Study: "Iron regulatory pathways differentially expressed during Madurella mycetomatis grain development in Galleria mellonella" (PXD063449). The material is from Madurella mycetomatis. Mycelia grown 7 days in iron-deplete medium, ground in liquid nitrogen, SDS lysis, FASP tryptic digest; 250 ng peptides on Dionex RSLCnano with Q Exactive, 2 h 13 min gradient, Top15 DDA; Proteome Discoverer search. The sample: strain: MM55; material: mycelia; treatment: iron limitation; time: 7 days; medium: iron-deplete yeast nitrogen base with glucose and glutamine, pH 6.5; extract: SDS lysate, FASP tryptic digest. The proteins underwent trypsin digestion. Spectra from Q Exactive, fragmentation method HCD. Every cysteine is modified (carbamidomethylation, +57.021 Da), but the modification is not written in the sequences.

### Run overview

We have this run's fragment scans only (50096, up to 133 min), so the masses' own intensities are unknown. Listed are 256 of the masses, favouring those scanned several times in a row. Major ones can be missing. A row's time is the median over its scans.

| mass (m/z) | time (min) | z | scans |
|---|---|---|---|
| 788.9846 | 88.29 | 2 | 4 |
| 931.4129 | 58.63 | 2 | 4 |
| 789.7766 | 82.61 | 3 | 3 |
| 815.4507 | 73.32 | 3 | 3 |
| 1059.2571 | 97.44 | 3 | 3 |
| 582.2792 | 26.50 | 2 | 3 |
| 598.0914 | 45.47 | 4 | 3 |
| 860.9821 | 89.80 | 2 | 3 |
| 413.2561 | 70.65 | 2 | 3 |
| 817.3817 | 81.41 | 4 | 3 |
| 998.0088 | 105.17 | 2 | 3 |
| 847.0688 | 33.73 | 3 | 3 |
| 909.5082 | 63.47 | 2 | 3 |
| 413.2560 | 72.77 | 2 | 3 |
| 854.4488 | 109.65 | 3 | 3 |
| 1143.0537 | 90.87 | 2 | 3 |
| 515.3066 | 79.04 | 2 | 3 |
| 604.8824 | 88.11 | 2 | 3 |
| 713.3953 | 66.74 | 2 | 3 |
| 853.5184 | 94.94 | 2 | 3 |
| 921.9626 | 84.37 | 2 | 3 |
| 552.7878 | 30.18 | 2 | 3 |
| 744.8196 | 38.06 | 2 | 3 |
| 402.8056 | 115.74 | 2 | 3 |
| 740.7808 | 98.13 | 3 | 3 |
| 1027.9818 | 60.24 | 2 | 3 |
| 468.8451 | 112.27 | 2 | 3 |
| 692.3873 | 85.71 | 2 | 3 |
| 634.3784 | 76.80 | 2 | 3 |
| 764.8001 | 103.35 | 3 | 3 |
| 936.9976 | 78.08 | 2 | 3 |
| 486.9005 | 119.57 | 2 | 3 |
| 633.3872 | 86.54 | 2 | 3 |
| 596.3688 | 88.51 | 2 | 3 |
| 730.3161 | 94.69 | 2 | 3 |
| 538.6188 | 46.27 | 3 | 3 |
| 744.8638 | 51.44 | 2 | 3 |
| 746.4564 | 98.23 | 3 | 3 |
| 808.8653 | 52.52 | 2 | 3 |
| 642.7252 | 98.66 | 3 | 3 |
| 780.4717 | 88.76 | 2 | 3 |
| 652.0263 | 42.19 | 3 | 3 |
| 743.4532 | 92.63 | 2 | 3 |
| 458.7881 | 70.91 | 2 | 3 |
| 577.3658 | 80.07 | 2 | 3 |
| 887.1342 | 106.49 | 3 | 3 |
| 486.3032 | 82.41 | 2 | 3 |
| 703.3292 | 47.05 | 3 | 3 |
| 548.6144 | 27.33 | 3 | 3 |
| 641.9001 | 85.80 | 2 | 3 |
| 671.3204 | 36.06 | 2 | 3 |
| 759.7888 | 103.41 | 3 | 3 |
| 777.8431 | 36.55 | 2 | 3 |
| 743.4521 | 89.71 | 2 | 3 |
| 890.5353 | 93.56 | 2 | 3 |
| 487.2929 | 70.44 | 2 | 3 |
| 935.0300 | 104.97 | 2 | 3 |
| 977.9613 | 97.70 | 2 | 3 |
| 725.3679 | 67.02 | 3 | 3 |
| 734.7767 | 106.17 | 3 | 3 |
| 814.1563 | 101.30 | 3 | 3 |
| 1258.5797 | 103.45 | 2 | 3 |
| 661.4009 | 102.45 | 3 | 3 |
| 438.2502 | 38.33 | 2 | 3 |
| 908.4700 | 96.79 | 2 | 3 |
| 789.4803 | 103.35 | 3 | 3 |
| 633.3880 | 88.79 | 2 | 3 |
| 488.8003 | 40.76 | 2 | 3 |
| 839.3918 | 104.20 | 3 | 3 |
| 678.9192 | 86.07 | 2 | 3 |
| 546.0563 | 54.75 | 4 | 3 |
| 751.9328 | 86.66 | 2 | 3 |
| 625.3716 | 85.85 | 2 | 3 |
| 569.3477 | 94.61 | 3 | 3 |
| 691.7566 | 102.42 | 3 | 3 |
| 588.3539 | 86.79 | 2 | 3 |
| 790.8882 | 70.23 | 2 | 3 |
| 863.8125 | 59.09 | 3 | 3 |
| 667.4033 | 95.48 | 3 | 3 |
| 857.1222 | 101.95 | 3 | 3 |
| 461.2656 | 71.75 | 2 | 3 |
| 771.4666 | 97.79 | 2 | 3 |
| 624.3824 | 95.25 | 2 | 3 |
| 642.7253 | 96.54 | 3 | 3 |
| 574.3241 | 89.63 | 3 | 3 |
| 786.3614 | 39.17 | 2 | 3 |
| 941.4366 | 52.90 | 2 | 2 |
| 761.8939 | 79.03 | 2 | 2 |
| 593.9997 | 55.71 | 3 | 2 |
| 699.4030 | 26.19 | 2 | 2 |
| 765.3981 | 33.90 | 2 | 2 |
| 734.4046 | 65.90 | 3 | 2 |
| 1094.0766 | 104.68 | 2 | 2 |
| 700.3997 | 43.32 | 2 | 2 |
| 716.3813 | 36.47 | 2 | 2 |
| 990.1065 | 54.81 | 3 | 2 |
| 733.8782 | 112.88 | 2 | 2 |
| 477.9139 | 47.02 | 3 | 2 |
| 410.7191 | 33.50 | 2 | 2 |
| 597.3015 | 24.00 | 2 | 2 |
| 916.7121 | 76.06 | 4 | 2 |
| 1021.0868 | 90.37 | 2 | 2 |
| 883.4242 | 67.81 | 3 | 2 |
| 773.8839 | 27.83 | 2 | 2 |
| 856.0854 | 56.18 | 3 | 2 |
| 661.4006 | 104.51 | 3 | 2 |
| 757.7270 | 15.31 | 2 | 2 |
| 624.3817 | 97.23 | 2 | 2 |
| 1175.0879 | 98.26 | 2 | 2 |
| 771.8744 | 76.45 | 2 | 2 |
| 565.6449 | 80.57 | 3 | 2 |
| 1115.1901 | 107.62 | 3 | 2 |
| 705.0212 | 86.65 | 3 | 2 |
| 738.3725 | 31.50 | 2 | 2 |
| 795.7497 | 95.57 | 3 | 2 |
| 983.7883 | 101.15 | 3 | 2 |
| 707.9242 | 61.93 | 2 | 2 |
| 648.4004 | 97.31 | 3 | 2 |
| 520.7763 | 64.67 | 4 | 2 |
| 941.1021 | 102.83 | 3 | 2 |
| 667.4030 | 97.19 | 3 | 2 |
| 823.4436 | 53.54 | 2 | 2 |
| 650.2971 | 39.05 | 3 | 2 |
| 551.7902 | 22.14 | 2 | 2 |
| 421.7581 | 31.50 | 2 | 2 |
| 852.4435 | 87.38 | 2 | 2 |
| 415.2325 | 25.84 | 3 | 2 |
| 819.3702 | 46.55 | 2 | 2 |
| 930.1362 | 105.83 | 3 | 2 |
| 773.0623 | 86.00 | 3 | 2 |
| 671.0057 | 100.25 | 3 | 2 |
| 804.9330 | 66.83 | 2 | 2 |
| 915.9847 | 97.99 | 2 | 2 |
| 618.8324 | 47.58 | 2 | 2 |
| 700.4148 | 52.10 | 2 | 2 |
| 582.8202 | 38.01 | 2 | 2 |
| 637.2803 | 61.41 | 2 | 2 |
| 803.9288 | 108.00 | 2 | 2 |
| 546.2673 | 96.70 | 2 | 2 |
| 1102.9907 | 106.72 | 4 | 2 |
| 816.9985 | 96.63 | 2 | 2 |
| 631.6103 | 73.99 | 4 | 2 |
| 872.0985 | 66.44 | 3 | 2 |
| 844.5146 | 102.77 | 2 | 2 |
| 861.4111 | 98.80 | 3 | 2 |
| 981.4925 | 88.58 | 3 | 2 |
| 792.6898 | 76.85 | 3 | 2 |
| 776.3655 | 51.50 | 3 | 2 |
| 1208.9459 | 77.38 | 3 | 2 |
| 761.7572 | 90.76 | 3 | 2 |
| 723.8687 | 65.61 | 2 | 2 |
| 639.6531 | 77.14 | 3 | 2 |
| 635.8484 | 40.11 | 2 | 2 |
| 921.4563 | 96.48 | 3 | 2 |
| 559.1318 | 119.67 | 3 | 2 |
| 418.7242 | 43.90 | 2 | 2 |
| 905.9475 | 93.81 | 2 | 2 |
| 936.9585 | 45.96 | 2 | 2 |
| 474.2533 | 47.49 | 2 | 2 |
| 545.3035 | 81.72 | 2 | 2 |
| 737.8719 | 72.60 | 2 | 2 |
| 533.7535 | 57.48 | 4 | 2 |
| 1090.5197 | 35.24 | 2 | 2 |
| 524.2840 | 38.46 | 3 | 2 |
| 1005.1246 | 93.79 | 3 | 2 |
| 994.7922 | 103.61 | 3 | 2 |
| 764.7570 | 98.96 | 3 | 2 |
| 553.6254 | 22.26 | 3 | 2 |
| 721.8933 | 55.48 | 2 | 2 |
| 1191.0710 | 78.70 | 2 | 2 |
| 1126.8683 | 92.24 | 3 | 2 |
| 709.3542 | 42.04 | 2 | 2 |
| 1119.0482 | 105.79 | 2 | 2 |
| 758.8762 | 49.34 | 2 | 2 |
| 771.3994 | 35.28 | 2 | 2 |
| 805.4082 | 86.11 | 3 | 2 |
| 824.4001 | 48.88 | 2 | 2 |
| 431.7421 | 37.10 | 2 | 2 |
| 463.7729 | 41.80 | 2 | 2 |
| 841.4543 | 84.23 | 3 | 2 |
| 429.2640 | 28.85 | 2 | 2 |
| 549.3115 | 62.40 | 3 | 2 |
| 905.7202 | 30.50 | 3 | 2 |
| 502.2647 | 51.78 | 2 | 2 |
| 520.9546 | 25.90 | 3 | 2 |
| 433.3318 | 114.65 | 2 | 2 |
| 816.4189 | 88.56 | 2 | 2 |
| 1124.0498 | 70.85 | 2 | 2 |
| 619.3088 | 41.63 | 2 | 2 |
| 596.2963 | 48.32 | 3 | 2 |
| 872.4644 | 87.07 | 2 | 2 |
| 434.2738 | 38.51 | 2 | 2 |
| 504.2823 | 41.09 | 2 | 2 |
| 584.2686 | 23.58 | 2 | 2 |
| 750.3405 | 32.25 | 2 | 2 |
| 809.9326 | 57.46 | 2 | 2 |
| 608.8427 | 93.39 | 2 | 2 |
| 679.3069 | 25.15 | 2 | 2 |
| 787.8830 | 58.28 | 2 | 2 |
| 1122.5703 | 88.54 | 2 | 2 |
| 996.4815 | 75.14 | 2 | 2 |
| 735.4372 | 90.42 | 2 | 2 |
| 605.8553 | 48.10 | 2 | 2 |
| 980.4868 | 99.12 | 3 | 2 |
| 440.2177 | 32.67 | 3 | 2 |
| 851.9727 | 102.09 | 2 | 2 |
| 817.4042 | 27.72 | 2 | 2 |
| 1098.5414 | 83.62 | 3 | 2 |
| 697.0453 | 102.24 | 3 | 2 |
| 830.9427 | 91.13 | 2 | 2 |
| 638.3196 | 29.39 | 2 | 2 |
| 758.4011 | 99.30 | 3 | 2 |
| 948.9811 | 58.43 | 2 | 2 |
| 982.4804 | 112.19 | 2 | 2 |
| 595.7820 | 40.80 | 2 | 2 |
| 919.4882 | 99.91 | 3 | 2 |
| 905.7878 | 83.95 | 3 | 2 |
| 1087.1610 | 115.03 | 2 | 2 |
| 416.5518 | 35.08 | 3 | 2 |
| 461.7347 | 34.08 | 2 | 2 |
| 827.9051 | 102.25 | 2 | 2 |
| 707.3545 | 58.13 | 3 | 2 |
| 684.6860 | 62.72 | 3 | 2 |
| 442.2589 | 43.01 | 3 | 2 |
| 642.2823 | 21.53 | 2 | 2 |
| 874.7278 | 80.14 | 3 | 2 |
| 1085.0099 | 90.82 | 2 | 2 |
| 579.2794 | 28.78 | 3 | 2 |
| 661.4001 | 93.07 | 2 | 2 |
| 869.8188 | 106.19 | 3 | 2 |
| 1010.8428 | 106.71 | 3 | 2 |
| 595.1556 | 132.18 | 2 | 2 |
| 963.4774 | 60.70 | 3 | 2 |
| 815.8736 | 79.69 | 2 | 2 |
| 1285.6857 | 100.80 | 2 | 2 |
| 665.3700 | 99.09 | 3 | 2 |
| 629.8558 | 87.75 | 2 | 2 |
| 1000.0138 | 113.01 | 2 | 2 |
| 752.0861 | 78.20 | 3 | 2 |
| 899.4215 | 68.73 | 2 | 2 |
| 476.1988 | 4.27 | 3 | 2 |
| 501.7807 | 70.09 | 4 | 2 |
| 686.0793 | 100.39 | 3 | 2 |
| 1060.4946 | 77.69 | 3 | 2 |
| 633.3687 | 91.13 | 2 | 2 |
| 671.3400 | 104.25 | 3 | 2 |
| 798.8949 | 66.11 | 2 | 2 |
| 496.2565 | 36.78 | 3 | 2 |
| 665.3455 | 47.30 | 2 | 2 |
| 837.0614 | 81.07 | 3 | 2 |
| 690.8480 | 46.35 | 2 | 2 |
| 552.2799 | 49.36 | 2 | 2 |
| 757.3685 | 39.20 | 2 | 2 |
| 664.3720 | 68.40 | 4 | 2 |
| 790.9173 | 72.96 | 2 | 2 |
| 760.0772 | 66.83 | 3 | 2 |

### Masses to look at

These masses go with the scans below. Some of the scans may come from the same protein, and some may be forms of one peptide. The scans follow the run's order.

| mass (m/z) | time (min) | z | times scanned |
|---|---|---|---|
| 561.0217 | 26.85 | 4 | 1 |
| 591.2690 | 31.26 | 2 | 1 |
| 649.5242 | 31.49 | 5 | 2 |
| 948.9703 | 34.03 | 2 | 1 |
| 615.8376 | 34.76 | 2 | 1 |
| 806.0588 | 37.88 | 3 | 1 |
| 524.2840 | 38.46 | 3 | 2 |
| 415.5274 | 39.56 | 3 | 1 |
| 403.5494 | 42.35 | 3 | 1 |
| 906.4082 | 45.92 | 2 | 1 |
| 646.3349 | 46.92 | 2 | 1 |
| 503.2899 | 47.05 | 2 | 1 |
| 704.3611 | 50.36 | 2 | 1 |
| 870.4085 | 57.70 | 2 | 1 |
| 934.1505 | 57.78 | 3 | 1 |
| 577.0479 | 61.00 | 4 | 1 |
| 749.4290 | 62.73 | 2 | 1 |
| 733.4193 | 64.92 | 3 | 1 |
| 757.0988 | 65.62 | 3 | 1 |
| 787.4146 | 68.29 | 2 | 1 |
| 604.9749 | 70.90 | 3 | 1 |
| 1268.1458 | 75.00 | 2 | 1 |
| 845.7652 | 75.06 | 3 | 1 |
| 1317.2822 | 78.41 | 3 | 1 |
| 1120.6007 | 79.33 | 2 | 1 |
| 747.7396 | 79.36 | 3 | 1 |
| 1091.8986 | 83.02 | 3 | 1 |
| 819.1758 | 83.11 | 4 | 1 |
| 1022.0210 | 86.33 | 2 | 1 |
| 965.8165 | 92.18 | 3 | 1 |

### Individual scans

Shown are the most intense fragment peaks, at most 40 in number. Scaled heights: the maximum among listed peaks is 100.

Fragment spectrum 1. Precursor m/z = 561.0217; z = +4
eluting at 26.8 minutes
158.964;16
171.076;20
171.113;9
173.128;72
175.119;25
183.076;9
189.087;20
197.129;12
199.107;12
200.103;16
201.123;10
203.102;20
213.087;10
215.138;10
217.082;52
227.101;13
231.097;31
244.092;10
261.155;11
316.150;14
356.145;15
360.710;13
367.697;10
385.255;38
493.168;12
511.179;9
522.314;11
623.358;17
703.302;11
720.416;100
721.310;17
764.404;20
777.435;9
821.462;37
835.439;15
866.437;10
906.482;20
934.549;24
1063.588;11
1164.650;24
Best hit: TVEEDHPIPEEVDQAYKNK (confidence 0.90)
Ions assigned:
  173.128 a2
  201.123 b2
  261.155 y2
  367.697 y6-NH3^2+
  623.358 y5
  866.437 y7

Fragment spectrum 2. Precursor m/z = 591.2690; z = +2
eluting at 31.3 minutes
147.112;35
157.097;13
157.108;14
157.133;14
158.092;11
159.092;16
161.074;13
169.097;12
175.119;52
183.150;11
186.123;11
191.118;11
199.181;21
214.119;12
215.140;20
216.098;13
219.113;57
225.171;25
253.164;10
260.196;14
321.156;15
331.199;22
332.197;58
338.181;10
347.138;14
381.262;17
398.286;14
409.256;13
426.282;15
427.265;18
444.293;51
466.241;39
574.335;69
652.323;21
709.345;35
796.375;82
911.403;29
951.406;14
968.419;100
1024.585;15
Best hit: GGVGDSGWGAYR (confidence 0.99)
Ions assigned:
  157.097 internal GV
  157.108 y1-H2O
  158.092 y1-NH3
  159.092 immonium W
  175.119 y1
  186.123 a3
  214.119 b3
  321.156 y2-NH3
  338.181 y2
  466.241 y4
  652.323 y5
  709.345 y6
  796.375 y7
  911.403 y8
  951.406 y9-NH3
  968.419 y9

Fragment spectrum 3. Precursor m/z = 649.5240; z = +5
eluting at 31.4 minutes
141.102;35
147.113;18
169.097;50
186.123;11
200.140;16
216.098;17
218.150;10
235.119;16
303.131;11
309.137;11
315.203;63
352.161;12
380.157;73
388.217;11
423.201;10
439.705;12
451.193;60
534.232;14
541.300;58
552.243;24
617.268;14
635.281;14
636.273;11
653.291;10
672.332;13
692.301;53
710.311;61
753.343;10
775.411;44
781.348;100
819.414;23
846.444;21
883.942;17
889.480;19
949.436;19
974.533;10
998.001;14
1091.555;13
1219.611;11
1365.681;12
Best hit: (+42.01)-AEHATTGAPALSTNIESGKFDEKAPHPEPAK (confidence 0.99)
Ions assigned:
  141.102 internal AP-CO
  147.113 y1
  169.097 internal AP
  186.123 internal GK
  200.140 y2-H2O
  216.098 internal TN
  218.150 y2
  235.119 internal PH
  303.131 internal STN
  315.203 y3
  352.161 a3
  380.157 b3
  423.201 a4
  439.705 b9^2+
  451.193 b4
  534.232 b5-H2O
  541.300 y5
  552.243 b5
  635.281 b6-H2O
  653.291 b6
  692.301 b7-H2O
  710.311 b7
  775.411 y7
  781.348 b8
  819.414 y15^2+
  846.444 y8
  883.942 y16^2+
  949.436 b10
  974.533 y9
  1091.555 y20^2+
  1365.681 y12

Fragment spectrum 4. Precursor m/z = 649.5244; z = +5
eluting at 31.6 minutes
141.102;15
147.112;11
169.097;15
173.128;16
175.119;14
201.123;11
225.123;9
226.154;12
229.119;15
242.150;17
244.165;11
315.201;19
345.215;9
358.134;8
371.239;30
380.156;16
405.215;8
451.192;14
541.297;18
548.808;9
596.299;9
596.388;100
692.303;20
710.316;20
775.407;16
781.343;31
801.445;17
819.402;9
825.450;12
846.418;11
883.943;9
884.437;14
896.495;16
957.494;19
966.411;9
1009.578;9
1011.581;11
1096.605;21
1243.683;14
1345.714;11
The same precursor as scan 3 and at about the same time. Shared peaks include scan 3's b4, b7, b8, y1, y3, y5, y7 and y16^2+.
Best hit: (+42.01)-AEHATTGAPALSTNIESGKFDEKAPHPEPAK (confidence 0.90)
Ions assigned:
  147.112 y1
  201.123 y2-NH3
  315.201 y3
  380.156 b3
  451.192 b4
  541.297 y5
  692.303 b7-H2O
  710.316 b7
  775.407 y7
  781.343 b8
  883.943 y16^2+
  884.437 y16^2+ iso1

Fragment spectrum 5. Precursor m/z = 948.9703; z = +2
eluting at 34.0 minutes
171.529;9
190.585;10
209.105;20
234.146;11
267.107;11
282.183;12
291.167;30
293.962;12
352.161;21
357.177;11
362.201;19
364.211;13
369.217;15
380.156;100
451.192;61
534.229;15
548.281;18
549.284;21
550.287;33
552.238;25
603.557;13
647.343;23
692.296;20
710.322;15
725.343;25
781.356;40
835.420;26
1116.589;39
Compared with scan 3, the neutral mass is about 1346.66 Da lighter. Recurring here: scan 3's b3, b4, b5, b7 and b8.
Best hit: (+42.01)-AEHATTGAPALSTNIESGK (confidence 0.90)
Ions assigned:
  209.105 internal HA
  267.107 internal EH
  282.183 internal PAL
  291.167 y3
  352.161 a3
  357.177 internal NIE
  369.217 internal PALS
  380.156 b3
  451.192 b4
  534.229 b5-H2O
  550.287 y11-NH3^2+
  552.238 b5
  647.343 y6
  692.296 b7-H2O
  710.322 b7
  781.356 b8
  835.420 y8
  1116.589 y11

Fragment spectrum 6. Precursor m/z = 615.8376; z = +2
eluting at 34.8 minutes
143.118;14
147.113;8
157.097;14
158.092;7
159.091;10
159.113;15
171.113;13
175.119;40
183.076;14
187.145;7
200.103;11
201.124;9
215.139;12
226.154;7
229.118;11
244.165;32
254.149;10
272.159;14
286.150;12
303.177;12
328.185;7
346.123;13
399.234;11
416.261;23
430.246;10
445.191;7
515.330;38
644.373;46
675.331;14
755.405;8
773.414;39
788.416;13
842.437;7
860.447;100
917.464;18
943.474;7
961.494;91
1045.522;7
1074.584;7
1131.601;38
Best hit: VGLTSEEVLQR (confidence 0.99)
Ions assigned:
  143.118 internal GL-CO
  157.097 b2
  158.092 y1-NH3
  171.113 internal GL
  175.119 y1
  187.145 internal LT-CO
  201.124 internal EV-CO
  215.139 internal LT
  229.118 internal EV
  254.149 internal GLT-H2O
  272.159 internal GLT
  286.150 y2-NH3
  303.177 y2
  346.123 internal SEE
  399.234 y3-NH3
  416.261 y3
  445.191 internal SEEV
  515.330 y4
  644.373 y5
  755.405 y6-H2O
  773.414 y6
  842.437 y7-H2O
  860.447 y7
  961.494 y8
  1074.584 y9
  1131.601 y10

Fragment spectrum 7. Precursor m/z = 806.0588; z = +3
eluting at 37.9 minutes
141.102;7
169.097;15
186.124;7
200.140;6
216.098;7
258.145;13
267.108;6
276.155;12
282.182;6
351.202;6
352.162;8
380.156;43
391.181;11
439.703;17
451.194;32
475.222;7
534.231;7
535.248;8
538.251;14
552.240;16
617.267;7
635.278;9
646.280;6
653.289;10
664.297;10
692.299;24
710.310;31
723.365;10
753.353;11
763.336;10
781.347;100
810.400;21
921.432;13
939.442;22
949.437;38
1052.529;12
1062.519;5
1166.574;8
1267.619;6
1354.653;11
Relative to scan 5, this peptide measures about 519.23 Da heavier. Shared peaks include that scan's b3, b4, b5, b7 and b8. Shifted by that mass: scan 5's y3 to 810.400 (y7 here), y6 to 1166.574 (y10 here), y8 to 1354.653 (y12 here).
Best hit: (+42.01)-AEHATTGAPALSTNIESGKFDEK (confidence 0.99)
Ions assigned:
  141.102 internal AP-CO
  169.097 internal AP
  186.124 internal GK
  216.098 internal TN
  258.145 y2-H2O
  267.108 internal EH
  276.155 y2
  282.182 internal PAL
  352.162 a3
  380.156 b3
  391.181 y3
  439.703 b9^2+
  451.194 b4
  475.222 b10^2+
  534.231 b5-H2O
  538.251 y4
  552.240 b5
  635.278 b6-H2O
  653.289 b6
  692.299 b7-H2O
  710.310 b7
  723.365 y6
  753.353 a8
  763.336 b8-H2O
  781.347 b8
  810.400 y7
  921.432 y8-H2O
  939.442 y8
  949.437 b10
  1052.529 y9
  1062.519 b11
  1166.574 y10
  1267.619 y11
  1354.653 y12

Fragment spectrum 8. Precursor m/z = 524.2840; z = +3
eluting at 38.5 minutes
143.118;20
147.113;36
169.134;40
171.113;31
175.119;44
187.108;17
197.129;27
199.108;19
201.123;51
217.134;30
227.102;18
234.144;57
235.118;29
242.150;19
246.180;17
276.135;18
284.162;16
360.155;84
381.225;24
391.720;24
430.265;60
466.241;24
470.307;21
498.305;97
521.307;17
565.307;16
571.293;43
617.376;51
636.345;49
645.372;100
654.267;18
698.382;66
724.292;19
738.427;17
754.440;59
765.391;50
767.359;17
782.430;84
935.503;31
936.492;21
Best hit: RVLEFHPFDPVSK (confidence 0.99)
Ions assigned:
  147.113 y1
  234.144 y2
  284.162 internal PVS
  360.155 internal PFD
  391.720 b6^2+
  430.265 y4
  470.307 a4
  498.305 b4
  571.293 b9^2+
  617.376 a5
  645.372 b5
  754.440 a6
  782.430 b6

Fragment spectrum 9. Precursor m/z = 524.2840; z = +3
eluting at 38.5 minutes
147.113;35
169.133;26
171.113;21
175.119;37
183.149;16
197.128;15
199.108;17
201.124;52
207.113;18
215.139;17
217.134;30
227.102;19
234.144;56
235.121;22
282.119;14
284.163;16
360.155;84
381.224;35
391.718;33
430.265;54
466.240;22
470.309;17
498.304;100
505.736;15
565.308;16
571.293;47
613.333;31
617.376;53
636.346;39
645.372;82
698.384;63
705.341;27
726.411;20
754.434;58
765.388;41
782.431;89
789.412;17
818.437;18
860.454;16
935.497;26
Same precursor as scan 8 and at about the same time. Shared peaks include that scan's b4, b5, b6, b6^2+, b9^2+, y1, y2 and y4.
Best hit: RVLEFHPFDPVSK (confidence 0.99)
Ions assigned:
  147.113 y1
  234.144 y2
  360.155 internal PFD
  391.718 b6^2+
  430.265 y4
  470.309 a4
  498.304 b4
  571.293 b9^2+
  617.376 a5
  645.372 b5
  754.434 a6
  782.431 b6
  789.412 y7

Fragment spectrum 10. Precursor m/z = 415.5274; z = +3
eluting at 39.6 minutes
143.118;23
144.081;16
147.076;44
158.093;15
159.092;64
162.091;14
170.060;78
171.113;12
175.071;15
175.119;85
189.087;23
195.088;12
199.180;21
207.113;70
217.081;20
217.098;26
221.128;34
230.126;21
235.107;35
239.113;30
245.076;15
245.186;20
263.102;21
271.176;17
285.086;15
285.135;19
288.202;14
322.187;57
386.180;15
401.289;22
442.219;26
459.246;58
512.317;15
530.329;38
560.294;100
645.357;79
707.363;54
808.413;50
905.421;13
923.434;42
Best hit: SSFDTFTHFR (confidence 0.99)
Ions assigned:
  147.076 a2
  158.093 y1-NH3
  175.071 b2
  175.119 y1
  189.087 internal DT-CO
  207.113 internal SF-CO
  217.081 internal DT
  217.098 internal SF-H2O
  230.126 y3^2+
  235.107 internal SF
  239.113 internal TH
  263.102 internal FD
  285.135 internal HF
  322.187 y2
  386.180 internal FTH
  442.219 y3-NH3
  459.246 y3
  560.294 y4
  707.363 y5
  808.413 y6
  905.421 y7-H2O
  923.434 y7

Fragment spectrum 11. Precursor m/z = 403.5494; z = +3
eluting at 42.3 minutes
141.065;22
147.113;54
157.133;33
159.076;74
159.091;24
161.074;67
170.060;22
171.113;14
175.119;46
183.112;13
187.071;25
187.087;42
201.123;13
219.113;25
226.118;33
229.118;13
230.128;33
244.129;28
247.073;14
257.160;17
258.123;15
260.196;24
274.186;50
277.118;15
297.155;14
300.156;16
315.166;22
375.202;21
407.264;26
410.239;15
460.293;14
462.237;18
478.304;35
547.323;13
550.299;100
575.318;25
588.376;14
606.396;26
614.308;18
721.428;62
Best hit: GMDAIDKAFLK (confidence 0.99)
Ions assigned:
  147.113 y1
  161.074 a2
  260.196 y2
  300.156 internal DAI
  315.166 internal DKA
  407.264 y3
  460.293 y4-H2O
  462.237 internal DKAF
  478.304 y4
  606.396 y5
  721.428 y6

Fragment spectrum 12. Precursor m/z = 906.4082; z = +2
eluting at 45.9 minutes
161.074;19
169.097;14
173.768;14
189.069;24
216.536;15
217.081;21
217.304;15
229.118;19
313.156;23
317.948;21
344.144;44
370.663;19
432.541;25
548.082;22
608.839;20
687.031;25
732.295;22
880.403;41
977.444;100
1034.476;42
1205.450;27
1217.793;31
Best hit: GMVEDVFGPPSSSSGSSGK (confidence 0.60); else something unlisted (confidence 0.40)
Ions assigned:
  161.074 a2
  189.069 b2
  344.144 internal VED
  880.403 y10
  977.444 y11
  1034.476 y12

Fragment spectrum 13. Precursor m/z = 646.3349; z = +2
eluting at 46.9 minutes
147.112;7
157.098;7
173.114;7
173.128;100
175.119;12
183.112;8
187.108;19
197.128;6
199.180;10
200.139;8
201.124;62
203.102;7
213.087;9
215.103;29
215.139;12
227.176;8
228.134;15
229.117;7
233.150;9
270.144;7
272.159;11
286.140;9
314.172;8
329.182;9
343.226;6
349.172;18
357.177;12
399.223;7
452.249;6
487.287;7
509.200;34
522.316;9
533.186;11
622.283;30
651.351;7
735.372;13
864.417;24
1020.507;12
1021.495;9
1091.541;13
Best hit: SLAGVEILCSDK (confidence 0.90)
Ions assigned:
  147.112 y1
  157.098 internal GV
  173.128 a2
  183.112 b2-H2O
  199.180 internal IL-CO
  201.124 b2
  227.176 internal IL
  228.134 internal AGV
  229.117 internal VE
  272.159 b3
  286.140 internal GVE
  329.182 b4
  349.172 y3
  357.177 internal AGVE
  399.223 internal GVEI
  509.200 y4
  622.283 y5
  735.372 y6
  864.417 y7
  1020.507 y9
  1091.541 y10

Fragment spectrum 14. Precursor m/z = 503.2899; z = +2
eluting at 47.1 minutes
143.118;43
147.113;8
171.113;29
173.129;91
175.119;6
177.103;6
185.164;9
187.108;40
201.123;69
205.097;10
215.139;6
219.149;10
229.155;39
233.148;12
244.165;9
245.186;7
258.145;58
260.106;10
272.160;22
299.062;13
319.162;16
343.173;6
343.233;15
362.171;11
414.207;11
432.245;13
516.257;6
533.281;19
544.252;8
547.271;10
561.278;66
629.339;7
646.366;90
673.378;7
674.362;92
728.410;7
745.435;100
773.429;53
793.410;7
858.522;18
Best hit: RGEAFIVIT (confidence 0.98)
Ions assigned:
  215.139 y2-H2O
  233.148 y2
  343.173 b3
  414.207 b4
  533.281 a5
  544.252 b5-NH3
  561.278 b5
  646.366 a6
  674.362 b6
  745.435 a7
  773.429 b7

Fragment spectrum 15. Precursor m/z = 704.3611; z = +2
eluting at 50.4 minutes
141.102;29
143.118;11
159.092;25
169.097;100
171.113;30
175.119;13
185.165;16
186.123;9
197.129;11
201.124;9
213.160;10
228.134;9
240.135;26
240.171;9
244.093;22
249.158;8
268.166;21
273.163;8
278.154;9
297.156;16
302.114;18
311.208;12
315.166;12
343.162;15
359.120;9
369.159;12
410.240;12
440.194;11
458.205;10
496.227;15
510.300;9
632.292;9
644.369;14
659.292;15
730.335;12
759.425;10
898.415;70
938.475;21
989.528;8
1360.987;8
Best hit: LGAPAVPAAYSMMK isolated at M+1 (confidence 0.99)
Ions assigned:
  143.118 a2
  171.113 b2
  240.135 internal APA
  268.166 internal PAV
  278.154 y2
  297.156 internal GAPA
  410.240 b5
  496.227 y4
  659.292 y5
  730.335 y6
  898.415 y8

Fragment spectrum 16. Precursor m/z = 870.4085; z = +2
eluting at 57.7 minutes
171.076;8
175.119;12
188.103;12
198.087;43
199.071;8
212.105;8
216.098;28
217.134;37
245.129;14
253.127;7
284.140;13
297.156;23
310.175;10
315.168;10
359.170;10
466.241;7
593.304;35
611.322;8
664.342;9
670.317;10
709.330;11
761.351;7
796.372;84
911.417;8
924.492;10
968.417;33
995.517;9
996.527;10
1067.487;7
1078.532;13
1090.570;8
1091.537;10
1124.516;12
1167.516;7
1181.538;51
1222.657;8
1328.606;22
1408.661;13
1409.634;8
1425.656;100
Against scan 2, the neutral mass is about 558.28 Da heavier. The peaks in common include scan 2's y1, y4, y7, y8 and y9.
Best hit: NTVPFGGVGDSGWGAYR (confidence 0.99)
Ions assigned:
  175.119 y1
  188.103 a2
  198.087 b2-H2O
  199.071 b2-NH3
  216.098 b2
  217.134 internal PF-CO
  245.129 internal PF
  297.156 b3-H2O
  315.168 b3
  359.170 internal PFGG
  466.241 y4
  796.372 y7
  911.417 y8
  968.417 y9
  1067.487 y10
  1124.516 y11
  1181.538 y12
  1328.606 y13
  1425.656 y14

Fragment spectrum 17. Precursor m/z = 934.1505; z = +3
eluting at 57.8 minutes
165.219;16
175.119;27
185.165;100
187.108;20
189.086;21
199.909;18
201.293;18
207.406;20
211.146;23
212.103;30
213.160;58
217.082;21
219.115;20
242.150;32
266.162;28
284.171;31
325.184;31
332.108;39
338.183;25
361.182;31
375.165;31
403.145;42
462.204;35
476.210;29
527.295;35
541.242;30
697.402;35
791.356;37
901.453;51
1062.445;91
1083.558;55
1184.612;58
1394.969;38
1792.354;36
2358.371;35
Best hit: IVTDDAFLQVDQSAITGESLAVDKHK (confidence 0.60); else something unlisted (confidence 0.40)
Ions assigned:
  185.165 a2
  213.160 b2
  266.162 y2-H2O
  284.171 y2
  332.108 internal TDD
  403.145 internal TDDA
  527.295 y4
  697.402 y6
  1083.558 y10
  1184.612 y11

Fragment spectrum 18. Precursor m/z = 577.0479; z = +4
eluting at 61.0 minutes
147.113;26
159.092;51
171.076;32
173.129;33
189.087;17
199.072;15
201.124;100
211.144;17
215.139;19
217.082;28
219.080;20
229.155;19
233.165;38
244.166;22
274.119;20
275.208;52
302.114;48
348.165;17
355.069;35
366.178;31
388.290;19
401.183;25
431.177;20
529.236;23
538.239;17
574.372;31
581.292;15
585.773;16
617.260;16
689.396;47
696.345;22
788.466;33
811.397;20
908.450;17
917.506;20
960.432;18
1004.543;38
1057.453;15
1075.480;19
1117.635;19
Best hit: DLHKSDYESLLSEVDWIKK (confidence 0.99)
Ions assigned:
  147.113 y1
  159.092 immonium W
  189.087 internal ES-CO
  199.072 internal ES-H2O
  201.124 a2
  217.082 internal ES
  274.119 internal DW-CO
  275.208 y2
  302.114 internal DW
  348.165 b3-H2O
  366.178 b3
  388.290 y3
  401.183 internal VDW
  431.177 internal SEVD
  529.236 b9-H2O^2+
  538.239 b9^2+
  574.372 y4
  585.773 b10-H2O^2+
  689.396 y5
  788.466 y6
  917.506 y7
  1004.543 y8
  1057.453 b9-H2O
  1117.635 y9

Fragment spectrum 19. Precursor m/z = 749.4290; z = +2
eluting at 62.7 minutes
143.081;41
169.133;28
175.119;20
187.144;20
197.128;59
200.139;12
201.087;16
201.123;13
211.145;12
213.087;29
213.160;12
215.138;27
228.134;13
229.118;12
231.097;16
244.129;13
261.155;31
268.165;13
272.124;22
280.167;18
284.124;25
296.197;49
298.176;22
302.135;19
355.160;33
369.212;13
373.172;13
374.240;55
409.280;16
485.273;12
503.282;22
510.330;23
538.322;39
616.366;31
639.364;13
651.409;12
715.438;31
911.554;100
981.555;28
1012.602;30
Best hit: AAETLTPVVLELGGK (confidence 0.99)
Ions assigned:
  143.081 b2
  169.133 internal PV-CO
  187.144 internal TL-CO
  197.128 internal PV
  201.087 internal AE
  213.087 internal ET-H2O
  213.160 internal VL
  215.138 internal TL
  228.134 internal LGG
  231.097 internal ET
  244.129 a3
  261.155 y3
  272.124 b3
  280.167 internal TPV-H2O
  284.124 internal AET-H2O
  296.197 internal PVV
  298.176 internal TPV
  302.135 internal AET
  355.160 b4-H2O
  373.172 b4
  374.240 y4
  409.280 internal PVVL
  485.273 y5-H2O
  503.282 y5
  538.322 internal PVVLE
  616.366 y6
  651.409 internal PVVLEL
  715.438 y7
  911.554 y9
  1012.602 y10

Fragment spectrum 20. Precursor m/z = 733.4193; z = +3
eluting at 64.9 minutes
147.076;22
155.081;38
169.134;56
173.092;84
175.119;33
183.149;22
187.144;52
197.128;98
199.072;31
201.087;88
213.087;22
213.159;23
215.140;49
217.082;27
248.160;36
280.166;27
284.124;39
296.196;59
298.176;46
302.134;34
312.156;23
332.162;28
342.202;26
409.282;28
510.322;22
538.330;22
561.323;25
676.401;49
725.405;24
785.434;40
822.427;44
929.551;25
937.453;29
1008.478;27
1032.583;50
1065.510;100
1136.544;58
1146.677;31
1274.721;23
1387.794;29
Best hit: AETLTPVVLELGGKNPAFITK (confidence 0.90)
Ions assigned:
  173.092 a2
  201.087 b2
  248.160 y2
  280.166 internal TPV-H2O
  284.124 b3-H2O
  296.196 internal PVV
  298.176 internal TPV
  302.134 b3
  342.202 internal VLE
  409.282 internal PVVL
  676.401 y6
  1032.583 y10
  1387.794 y13

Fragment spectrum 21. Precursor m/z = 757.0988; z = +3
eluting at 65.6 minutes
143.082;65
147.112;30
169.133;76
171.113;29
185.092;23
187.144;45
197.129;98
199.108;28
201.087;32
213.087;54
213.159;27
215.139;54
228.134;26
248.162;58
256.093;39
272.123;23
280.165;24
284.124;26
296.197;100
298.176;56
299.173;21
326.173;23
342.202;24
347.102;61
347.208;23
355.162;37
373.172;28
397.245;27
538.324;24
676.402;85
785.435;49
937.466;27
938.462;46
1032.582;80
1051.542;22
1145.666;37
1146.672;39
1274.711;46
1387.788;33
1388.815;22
Against scan 20, the neutral mass is about 71.04 Da heavier. Shared peaks include scan 20's y2, y6, y10 and y13. Shifted by that mass: that scan's b2 to 272.123 (b3 here), b3 to 373.172 (b4 here).
Best hit: AAETLTPVVLELGGKNPAFITK (confidence 0.90)
Ions assigned:
  143.082 b2
  147.112 y1
  228.134 internal LGG
  248.162 y2
  272.123 b3
  280.165 internal TPV-H2O
  296.197 internal PVV
  298.176 internal TPV
  342.202 internal VLE
  355.162 b4-H2O
  373.172 b4
  397.245 internal TPVV
  538.324 internal PVVLE
  676.402 y6
  1032.582 y10
  1145.666 y11
  1146.672 y11 iso1
  1274.711 y12
  1387.788 y13

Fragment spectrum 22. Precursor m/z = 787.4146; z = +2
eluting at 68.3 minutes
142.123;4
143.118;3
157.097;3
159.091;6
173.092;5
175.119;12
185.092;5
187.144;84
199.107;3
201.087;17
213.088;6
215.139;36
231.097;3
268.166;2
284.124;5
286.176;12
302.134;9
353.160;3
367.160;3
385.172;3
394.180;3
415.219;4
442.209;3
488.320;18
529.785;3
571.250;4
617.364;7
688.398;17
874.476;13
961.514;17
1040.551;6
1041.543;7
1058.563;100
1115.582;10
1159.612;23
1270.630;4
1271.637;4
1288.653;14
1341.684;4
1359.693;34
Best hit: TIAETPSWAESLLR (confidence 0.99)
Ions assigned:
  157.097 internal PS-CO
  159.091 immonium W
  173.092 internal AE-CO
  175.119 y1
  185.092 internal PS
  187.144 a2
  199.107 internal TP
  201.087 internal AE
  213.088 internal ET-H2O
  215.139 b2
  231.097 internal ET
  268.166 b3-H2O
  284.124 internal AET-H2O
  286.176 b3
  302.134 internal AET
  415.219 b4
  442.209 internal PSWA
  488.320 y4
  529.785 y9^2+
  571.250 internal PSWAE
  617.364 y5
  688.398 y6
  874.476 y7
  961.514 y8
  1040.551 y9-H2O
  1041.543 y9-NH3
  1058.563 y9
  1159.612 y10
  1271.637 y11-NH3
  1288.653 y11
  1341.684 y12-H2O
  1359.693 y12

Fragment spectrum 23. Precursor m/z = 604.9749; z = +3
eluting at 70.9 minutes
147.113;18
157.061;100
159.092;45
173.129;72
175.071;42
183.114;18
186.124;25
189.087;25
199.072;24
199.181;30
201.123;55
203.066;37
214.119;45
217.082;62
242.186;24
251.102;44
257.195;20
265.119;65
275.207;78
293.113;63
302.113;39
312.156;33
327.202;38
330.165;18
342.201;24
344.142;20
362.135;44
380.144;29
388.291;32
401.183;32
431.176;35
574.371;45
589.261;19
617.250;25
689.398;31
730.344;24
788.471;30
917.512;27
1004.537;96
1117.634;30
Best hit: SDYESLLSEVDWIKK isolated at M+1 (confidence 0.99)
Ions assigned:
  147.113 y1
  159.092 immonium W
  175.071 a2
  203.066 b2
  257.195 y2-H2O
  275.207 y2
  312.156 internal ESL-H2O
  330.165 internal ESL
  344.142 internal EVD
  362.135 internal YES-H2O
  380.144 internal YES
  388.291 y3
  401.183 internal VDW
  431.176 internal SEVD
  574.371 y4
  689.398 y5
  788.471 y6
  917.512 y7
  1004.537 y8
  1117.634 y9

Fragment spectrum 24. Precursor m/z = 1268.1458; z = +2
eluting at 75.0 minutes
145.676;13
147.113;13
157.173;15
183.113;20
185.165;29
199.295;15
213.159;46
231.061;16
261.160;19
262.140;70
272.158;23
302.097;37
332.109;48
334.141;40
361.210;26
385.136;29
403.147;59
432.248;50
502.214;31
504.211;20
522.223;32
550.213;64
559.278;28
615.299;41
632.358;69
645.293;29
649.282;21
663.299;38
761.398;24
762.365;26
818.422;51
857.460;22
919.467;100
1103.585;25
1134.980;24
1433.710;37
Best hit: IVTDDAFLQVDQSAITGESLAVDK (confidence 0.99)
Ions assigned:
  147.113 y1
  185.165 a2
  213.159 b2
  231.061 internal DD
  261.160 internal FL
  262.140 y2
  272.158 internal SAI
  302.097 internal DDA
  332.109 internal TDD
  334.141 internal DAF
  361.210 y3
  403.147 internal TDDA
  432.248 y4
  615.299 b6
  632.358 y6
  761.398 y7
  762.365 b7
  818.422 y8
  919.467 y9
  1103.585 y11
  1433.710 y14

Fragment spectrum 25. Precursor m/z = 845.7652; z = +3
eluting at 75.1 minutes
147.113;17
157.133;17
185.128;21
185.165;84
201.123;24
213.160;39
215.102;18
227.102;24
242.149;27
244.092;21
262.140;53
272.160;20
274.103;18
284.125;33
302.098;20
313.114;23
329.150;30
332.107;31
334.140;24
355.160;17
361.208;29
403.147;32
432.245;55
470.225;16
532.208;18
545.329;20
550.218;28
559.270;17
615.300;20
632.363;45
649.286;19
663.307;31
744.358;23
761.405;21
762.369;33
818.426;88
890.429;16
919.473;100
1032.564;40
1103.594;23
Same neutral mass as scan 24, at another charge and at about the same time. The peaks in common include that scan's y2, y3, y4, y6, y7, y8, y9 and y11.
Best hit: IVTDDAFLQVDQSAITGESLAVDK (confidence 0.99)
Ions assigned:
  147.113 y1
  157.133 internal AI-CO
  185.128 internal AI
  185.165 a2
  201.123 internal VT
  213.160 b2
  215.102 internal VD
  242.149 internal LQ
  244.092 internal DQ
  262.140 y2
  272.160 internal SAI
  274.103 internal GES
  302.098 internal DDA
  332.107 internal TDD
  334.140 internal DAF
  361.208 y3
  403.147 internal TDDA
  432.245 y4
  545.329 y5
  615.300 b6
  632.363 y6
  744.358 b7-H2O
  761.405 y7
  762.369 b7
  818.426 y8
  919.473 y9
  1032.564 y10
  1103.594 y11

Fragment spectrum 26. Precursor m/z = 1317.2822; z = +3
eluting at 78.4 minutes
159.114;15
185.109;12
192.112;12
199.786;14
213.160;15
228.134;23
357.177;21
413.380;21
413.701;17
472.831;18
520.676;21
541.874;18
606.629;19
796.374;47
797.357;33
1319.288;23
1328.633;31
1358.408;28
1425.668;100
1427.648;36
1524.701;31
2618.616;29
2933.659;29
Best hit: VLNEMTSGGATLNDSYFHGTLNTVPFGGVGDSGWGAYR isolated at M+2 (confidence 0.55); else something unlisted (confidence 0.45)
Ions assigned:
  213.160 b2
  357.177 internal LNE
  796.374 y7
  1425.668 y14
  1524.701 y15

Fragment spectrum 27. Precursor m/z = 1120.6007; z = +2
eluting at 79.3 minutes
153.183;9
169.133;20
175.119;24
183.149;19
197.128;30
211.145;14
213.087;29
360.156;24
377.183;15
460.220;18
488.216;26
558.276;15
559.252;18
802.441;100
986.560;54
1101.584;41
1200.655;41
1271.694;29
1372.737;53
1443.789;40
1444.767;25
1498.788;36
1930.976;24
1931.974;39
Best hit: VPIPDFQATAVDAIPSIASTAR (confidence 0.90)
Ions assigned:
  169.133 a2
  175.119 y1
  183.149 internal PI-CO
  197.128 b2
  211.145 internal PI
  213.087 internal PD
  360.156 internal PDF
  488.216 internal PDFQ
  559.252 internal PDFQA
  802.441 y8
  986.560 y10
  1101.584 y11
  1200.655 y12
  1271.694 y13
  1372.737 y14
  1443.789 y15
  1930.976 y19
  1931.974 y19 iso1

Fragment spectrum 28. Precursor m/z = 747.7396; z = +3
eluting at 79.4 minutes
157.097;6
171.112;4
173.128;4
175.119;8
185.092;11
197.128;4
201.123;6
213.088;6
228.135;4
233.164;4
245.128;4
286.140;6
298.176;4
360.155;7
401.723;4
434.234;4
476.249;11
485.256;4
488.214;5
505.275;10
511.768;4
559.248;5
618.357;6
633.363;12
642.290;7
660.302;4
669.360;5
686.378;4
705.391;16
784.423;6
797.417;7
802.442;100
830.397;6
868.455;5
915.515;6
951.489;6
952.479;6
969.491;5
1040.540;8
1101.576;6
Best hit: VPIPDFQATAVDAIPSIASTAR isolated at M+1 (confidence 0.99)
Ions assigned:
  157.097 internal PS-CO
  171.112 internal AV
  173.128 internal SI-CO
  175.119 y1
  185.092 internal PS
  197.128 b2
  201.123 internal SI
  213.088 internal PD
  286.140 internal AVD
  298.176 internal IPS
  360.155 internal PDF
  401.723 y8^2+
  434.234 y4
  488.214 internal PDFQ
  505.275 y5
  559.248 internal PDFQA
  618.357 y6
  660.302 internal PDFQAT
  669.360 b6
  705.391 y7
  784.423 y8-H2O
  797.417 b7
  802.442 y8
  868.455 b8
  915.515 y9
  951.489 b9-H2O
  952.479 b9-NH3
  969.491 b9
  1040.540 b10
  1101.576 y11

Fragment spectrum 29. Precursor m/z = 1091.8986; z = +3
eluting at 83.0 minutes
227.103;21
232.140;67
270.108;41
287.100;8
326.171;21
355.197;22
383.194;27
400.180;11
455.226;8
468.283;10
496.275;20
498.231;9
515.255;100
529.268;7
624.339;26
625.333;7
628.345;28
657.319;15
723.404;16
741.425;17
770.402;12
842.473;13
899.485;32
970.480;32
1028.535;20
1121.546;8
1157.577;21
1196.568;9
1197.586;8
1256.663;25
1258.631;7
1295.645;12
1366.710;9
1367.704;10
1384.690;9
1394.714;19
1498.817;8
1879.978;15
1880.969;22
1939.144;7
Best hit: DGNLKEIEAPEVVPGDILQVEEGTIIPADGR (confidence 0.99)
Ions assigned:
  227.103 internal PE
  232.140 y2
  270.108 internal PGD
  287.100 b3
  326.171 internal PEV
  383.194 internal PGDI
  400.180 b4
  496.275 internal PGDIL
  498.231 y5-NH3
  515.255 y5
  628.345 y6
  657.319 b6
  741.425 y7
  770.402 b7
  842.473 y8
  899.485 y9
  970.480 b9
  1028.535 y10
  1157.577 y11
  1196.568 b11
  1258.631 b24-NH3^2+
  1295.645 b12
  1366.710 a13
  1367.704 a13 iso1
  1384.690 y13
  1394.714 b13
  1879.978 y18
  1880.969 y18 iso1

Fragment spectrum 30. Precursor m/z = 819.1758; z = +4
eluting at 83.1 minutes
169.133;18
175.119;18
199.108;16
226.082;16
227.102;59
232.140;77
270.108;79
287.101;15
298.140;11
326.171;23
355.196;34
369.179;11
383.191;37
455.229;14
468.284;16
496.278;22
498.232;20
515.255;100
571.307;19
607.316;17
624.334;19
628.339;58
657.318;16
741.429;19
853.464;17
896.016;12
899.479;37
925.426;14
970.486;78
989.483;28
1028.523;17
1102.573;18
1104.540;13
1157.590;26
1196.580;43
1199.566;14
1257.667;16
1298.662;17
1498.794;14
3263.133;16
Same neutral mass as scan 29, at another charge and at about the same time. Recurring here: that scan's b11, y2, y5, y6, y7, y9, y10 and y11.
Best hit: DGNLKEIEAPEVVPGDILQVEEGTIIPADGR (confidence 0.90)
Ions assigned:
  175.119 y1
  199.108 internal PE-CO
  227.102 internal PE
  232.140 y2
  270.108 internal PGD
  287.101 b3
  298.140 internal EAP
  326.171 internal PEV
  369.179 internal VPGD
  383.191 internal PGDI
  496.278 internal PGDIL
  498.232 y5-NH3
  515.255 y5
  624.334 internal PGDILQ
  628.339 y6
  657.318 b6
  741.429 y7
  899.479 y9
  970.486 b9
  1028.523 y10
  1157.590 y11
  1196.580 b11

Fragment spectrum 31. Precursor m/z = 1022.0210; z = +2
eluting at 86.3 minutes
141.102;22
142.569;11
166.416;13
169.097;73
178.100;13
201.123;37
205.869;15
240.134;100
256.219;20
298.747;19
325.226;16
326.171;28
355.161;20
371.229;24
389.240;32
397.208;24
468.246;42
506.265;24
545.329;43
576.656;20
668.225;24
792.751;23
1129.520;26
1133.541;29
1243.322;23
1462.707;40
Best hit: DLPAALTEVEGMGVDGVELK (confidence 0.90)
Ions assigned:
  201.123 a2
  240.134 internal PAA
  326.171 b3
  371.229 y3-H2O
  389.240 y3
  397.208 b4
  468.246 b5
  545.329 y5
  1133.541 y11
  1462.707 y14

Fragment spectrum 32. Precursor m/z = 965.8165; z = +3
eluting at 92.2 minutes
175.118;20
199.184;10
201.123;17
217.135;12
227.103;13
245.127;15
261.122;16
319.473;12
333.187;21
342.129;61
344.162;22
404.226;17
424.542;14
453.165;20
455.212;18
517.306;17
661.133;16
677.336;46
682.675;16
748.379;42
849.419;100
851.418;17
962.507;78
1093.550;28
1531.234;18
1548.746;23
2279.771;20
Best hit: LSLSEPYTVAGVEPEDLMLTACLAASR isolated at M+2 (confidence 0.90)
Ions assigned:
  175.118 y1
  201.123 b2
  227.103 internal EP
  245.127 y2-NH3
  261.122 internal PY
  333.187 y3
  342.129 internal PED
  404.226 y4
  455.212 internal VEPE
  517.306 y5
  677.336 y6
  748.379 y7
  849.419 y8
  962.507 y9
  1093.550 y10

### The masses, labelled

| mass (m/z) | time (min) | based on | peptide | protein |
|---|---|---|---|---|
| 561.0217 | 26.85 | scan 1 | TVEEDHPIPEEVDQAYKNK | Plasma membrane ATPase (A0A175VWV0) |
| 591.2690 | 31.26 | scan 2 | GGVGDSGWGAYR | Aldehyde dehydrogenase (A0A175VV00) |
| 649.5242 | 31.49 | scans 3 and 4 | (+42.01)-AEHATTGAPALSTNIESGKFDEKAPHPEPAK | Plasma membrane ATPase (A0A175VWV0) |
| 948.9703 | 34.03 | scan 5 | (+42.01)-AEHATTGAPALSTNIESGK | Plasma membrane ATPase (A0A175VWV0) |
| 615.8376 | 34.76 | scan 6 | VGLTSEEVLQR | Plasma membrane ATPase (A0A175VWV0) |
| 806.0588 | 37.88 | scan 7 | (+42.01)-AEHATTGAPALSTNIESGKFDEK | Plasma membrane ATPase (A0A175VWV0) |
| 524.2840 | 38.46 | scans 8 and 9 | RVLEFHPFDPVSK | Plasma membrane ATPase (A0A175VWV0) |
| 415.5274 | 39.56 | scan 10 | SSFDTFTHFR | Aldehyde dehydrogenase (A0A175VV00) |
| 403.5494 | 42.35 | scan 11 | GMDAIDKAFLK | Plasma membrane ATPase (A0A175VWV0) |
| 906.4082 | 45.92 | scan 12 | GMVEDVFGPPSSSSGSSGK (uncertain) | Uncharacterized protein (A0A175VSF8), if the peptide is right |
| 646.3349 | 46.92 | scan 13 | SLAGVEILCSDK | Plasma membrane ATPase (A0A175VWV0) |
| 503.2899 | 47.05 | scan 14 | RGEAFIVIT | Plasma membrane ATPase (A0A175VWV0) |
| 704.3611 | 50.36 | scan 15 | LGAPAVPAAYSMMK isolated at M+1 | Aldehyde dehydrogenase (A0A175VV00) |
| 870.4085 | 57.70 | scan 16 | NTVPFGGVGDSGWGAYR | Aldehyde dehydrogenase (A0A175VV00) |
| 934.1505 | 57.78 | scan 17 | IVTDDAFLQVDQSAITGESLAVDKHK (uncertain) | Plasma membrane ATPase (A0A175VWV0), if the peptide is right |
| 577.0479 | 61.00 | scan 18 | DLHKSDYESLLSEVDWIKK | Aldehyde dehydrogenase (A0A175VV00) |
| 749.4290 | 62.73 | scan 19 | AAETLTPVVLELGGK | Aldehyde dehydrogenase (A0A175VV00) |
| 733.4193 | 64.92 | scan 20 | AETLTPVVLELGGKNPAFITK | Aldehyde dehydrogenase (A0A175VV00) |
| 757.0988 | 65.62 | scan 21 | AAETLTPVVLELGGKNPAFITK | Aldehyde dehydrogenase (A0A175VV00) |
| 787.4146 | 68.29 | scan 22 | TIAETPSWAESLLR | Aldehyde dehydrogenase (A0A175VV00) |
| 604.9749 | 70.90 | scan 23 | SDYESLLSEVDWIKK isolated at M+1 | Aldehyde dehydrogenase (A0A175VV00) |
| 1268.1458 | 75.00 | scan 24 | IVTDDAFLQVDQSAITGESLAVDK | Plasma membrane ATPase (A0A175VWV0) |
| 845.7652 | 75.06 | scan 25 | IVTDDAFLQVDQSAITGESLAVDK | Plasma membrane ATPase (A0A175VWV0) |
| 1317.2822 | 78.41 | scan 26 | VLNEMTSGGATLNDSYFHGTLNTVPFGGVGDSGWGAYR isolated at M+2 (uncertain) | Aldehyde dehydrogenase (A0A175VV00), if the peptide is right |
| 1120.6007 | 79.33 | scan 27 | VPIPDFQATAVDAIPSIASTAR | Aldehyde dehydrogenase (A0A175VV00) |
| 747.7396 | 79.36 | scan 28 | VPIPDFQATAVDAIPSIASTAR isolated at M+1 | Aldehyde dehydrogenase (A0A175VV00) |
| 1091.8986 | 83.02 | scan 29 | DGNLKEIEAPEVVPGDILQVEEGTIIPADGR | Plasma membrane ATPase (A0A175VWV0) |
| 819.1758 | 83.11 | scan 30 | DGNLKEIEAPEVVPGDILQVEEGTIIPADGR | Plasma membrane ATPase (A0A175VWV0) |
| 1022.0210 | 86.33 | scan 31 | DLPAALTEVEGMGVDGVELK | Uncharacterized protein (A0A175VSF8) |
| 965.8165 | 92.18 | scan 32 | LSLSEPYTVAGVEPEDLMLTACLAASR isolated at M+2 | Plasma membrane ATPase (A0A175VWV0) |

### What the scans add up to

- Scans 1, 3, 4, 5, 6, 7, 8, 9, 11, 13, 14, 24, 25, 29, 30 and 32: 12 peptides of Plasma membrane ATPase (MMYC01_206915, A0A175VWV0). These scans cover residues 2-32, 86-96, 185-239, 253-261, 368-379, 388-414, 418-428, 444-456 and 483-501 of its 921 residues. Scan 17 may belong here too.
- Scans 2, 10, 15, 16, 18, 19, 20, 21, 22, 23, 27 and 28: 11 peptides of Aldehyde dehydrogenase (MMYC01_201476, A0A175VV00). These scans cover residues 5-26, 65-83, 101-114, 217-238, 417-433 and 436-459 of its 531 residues. Scan 26 may belong here too.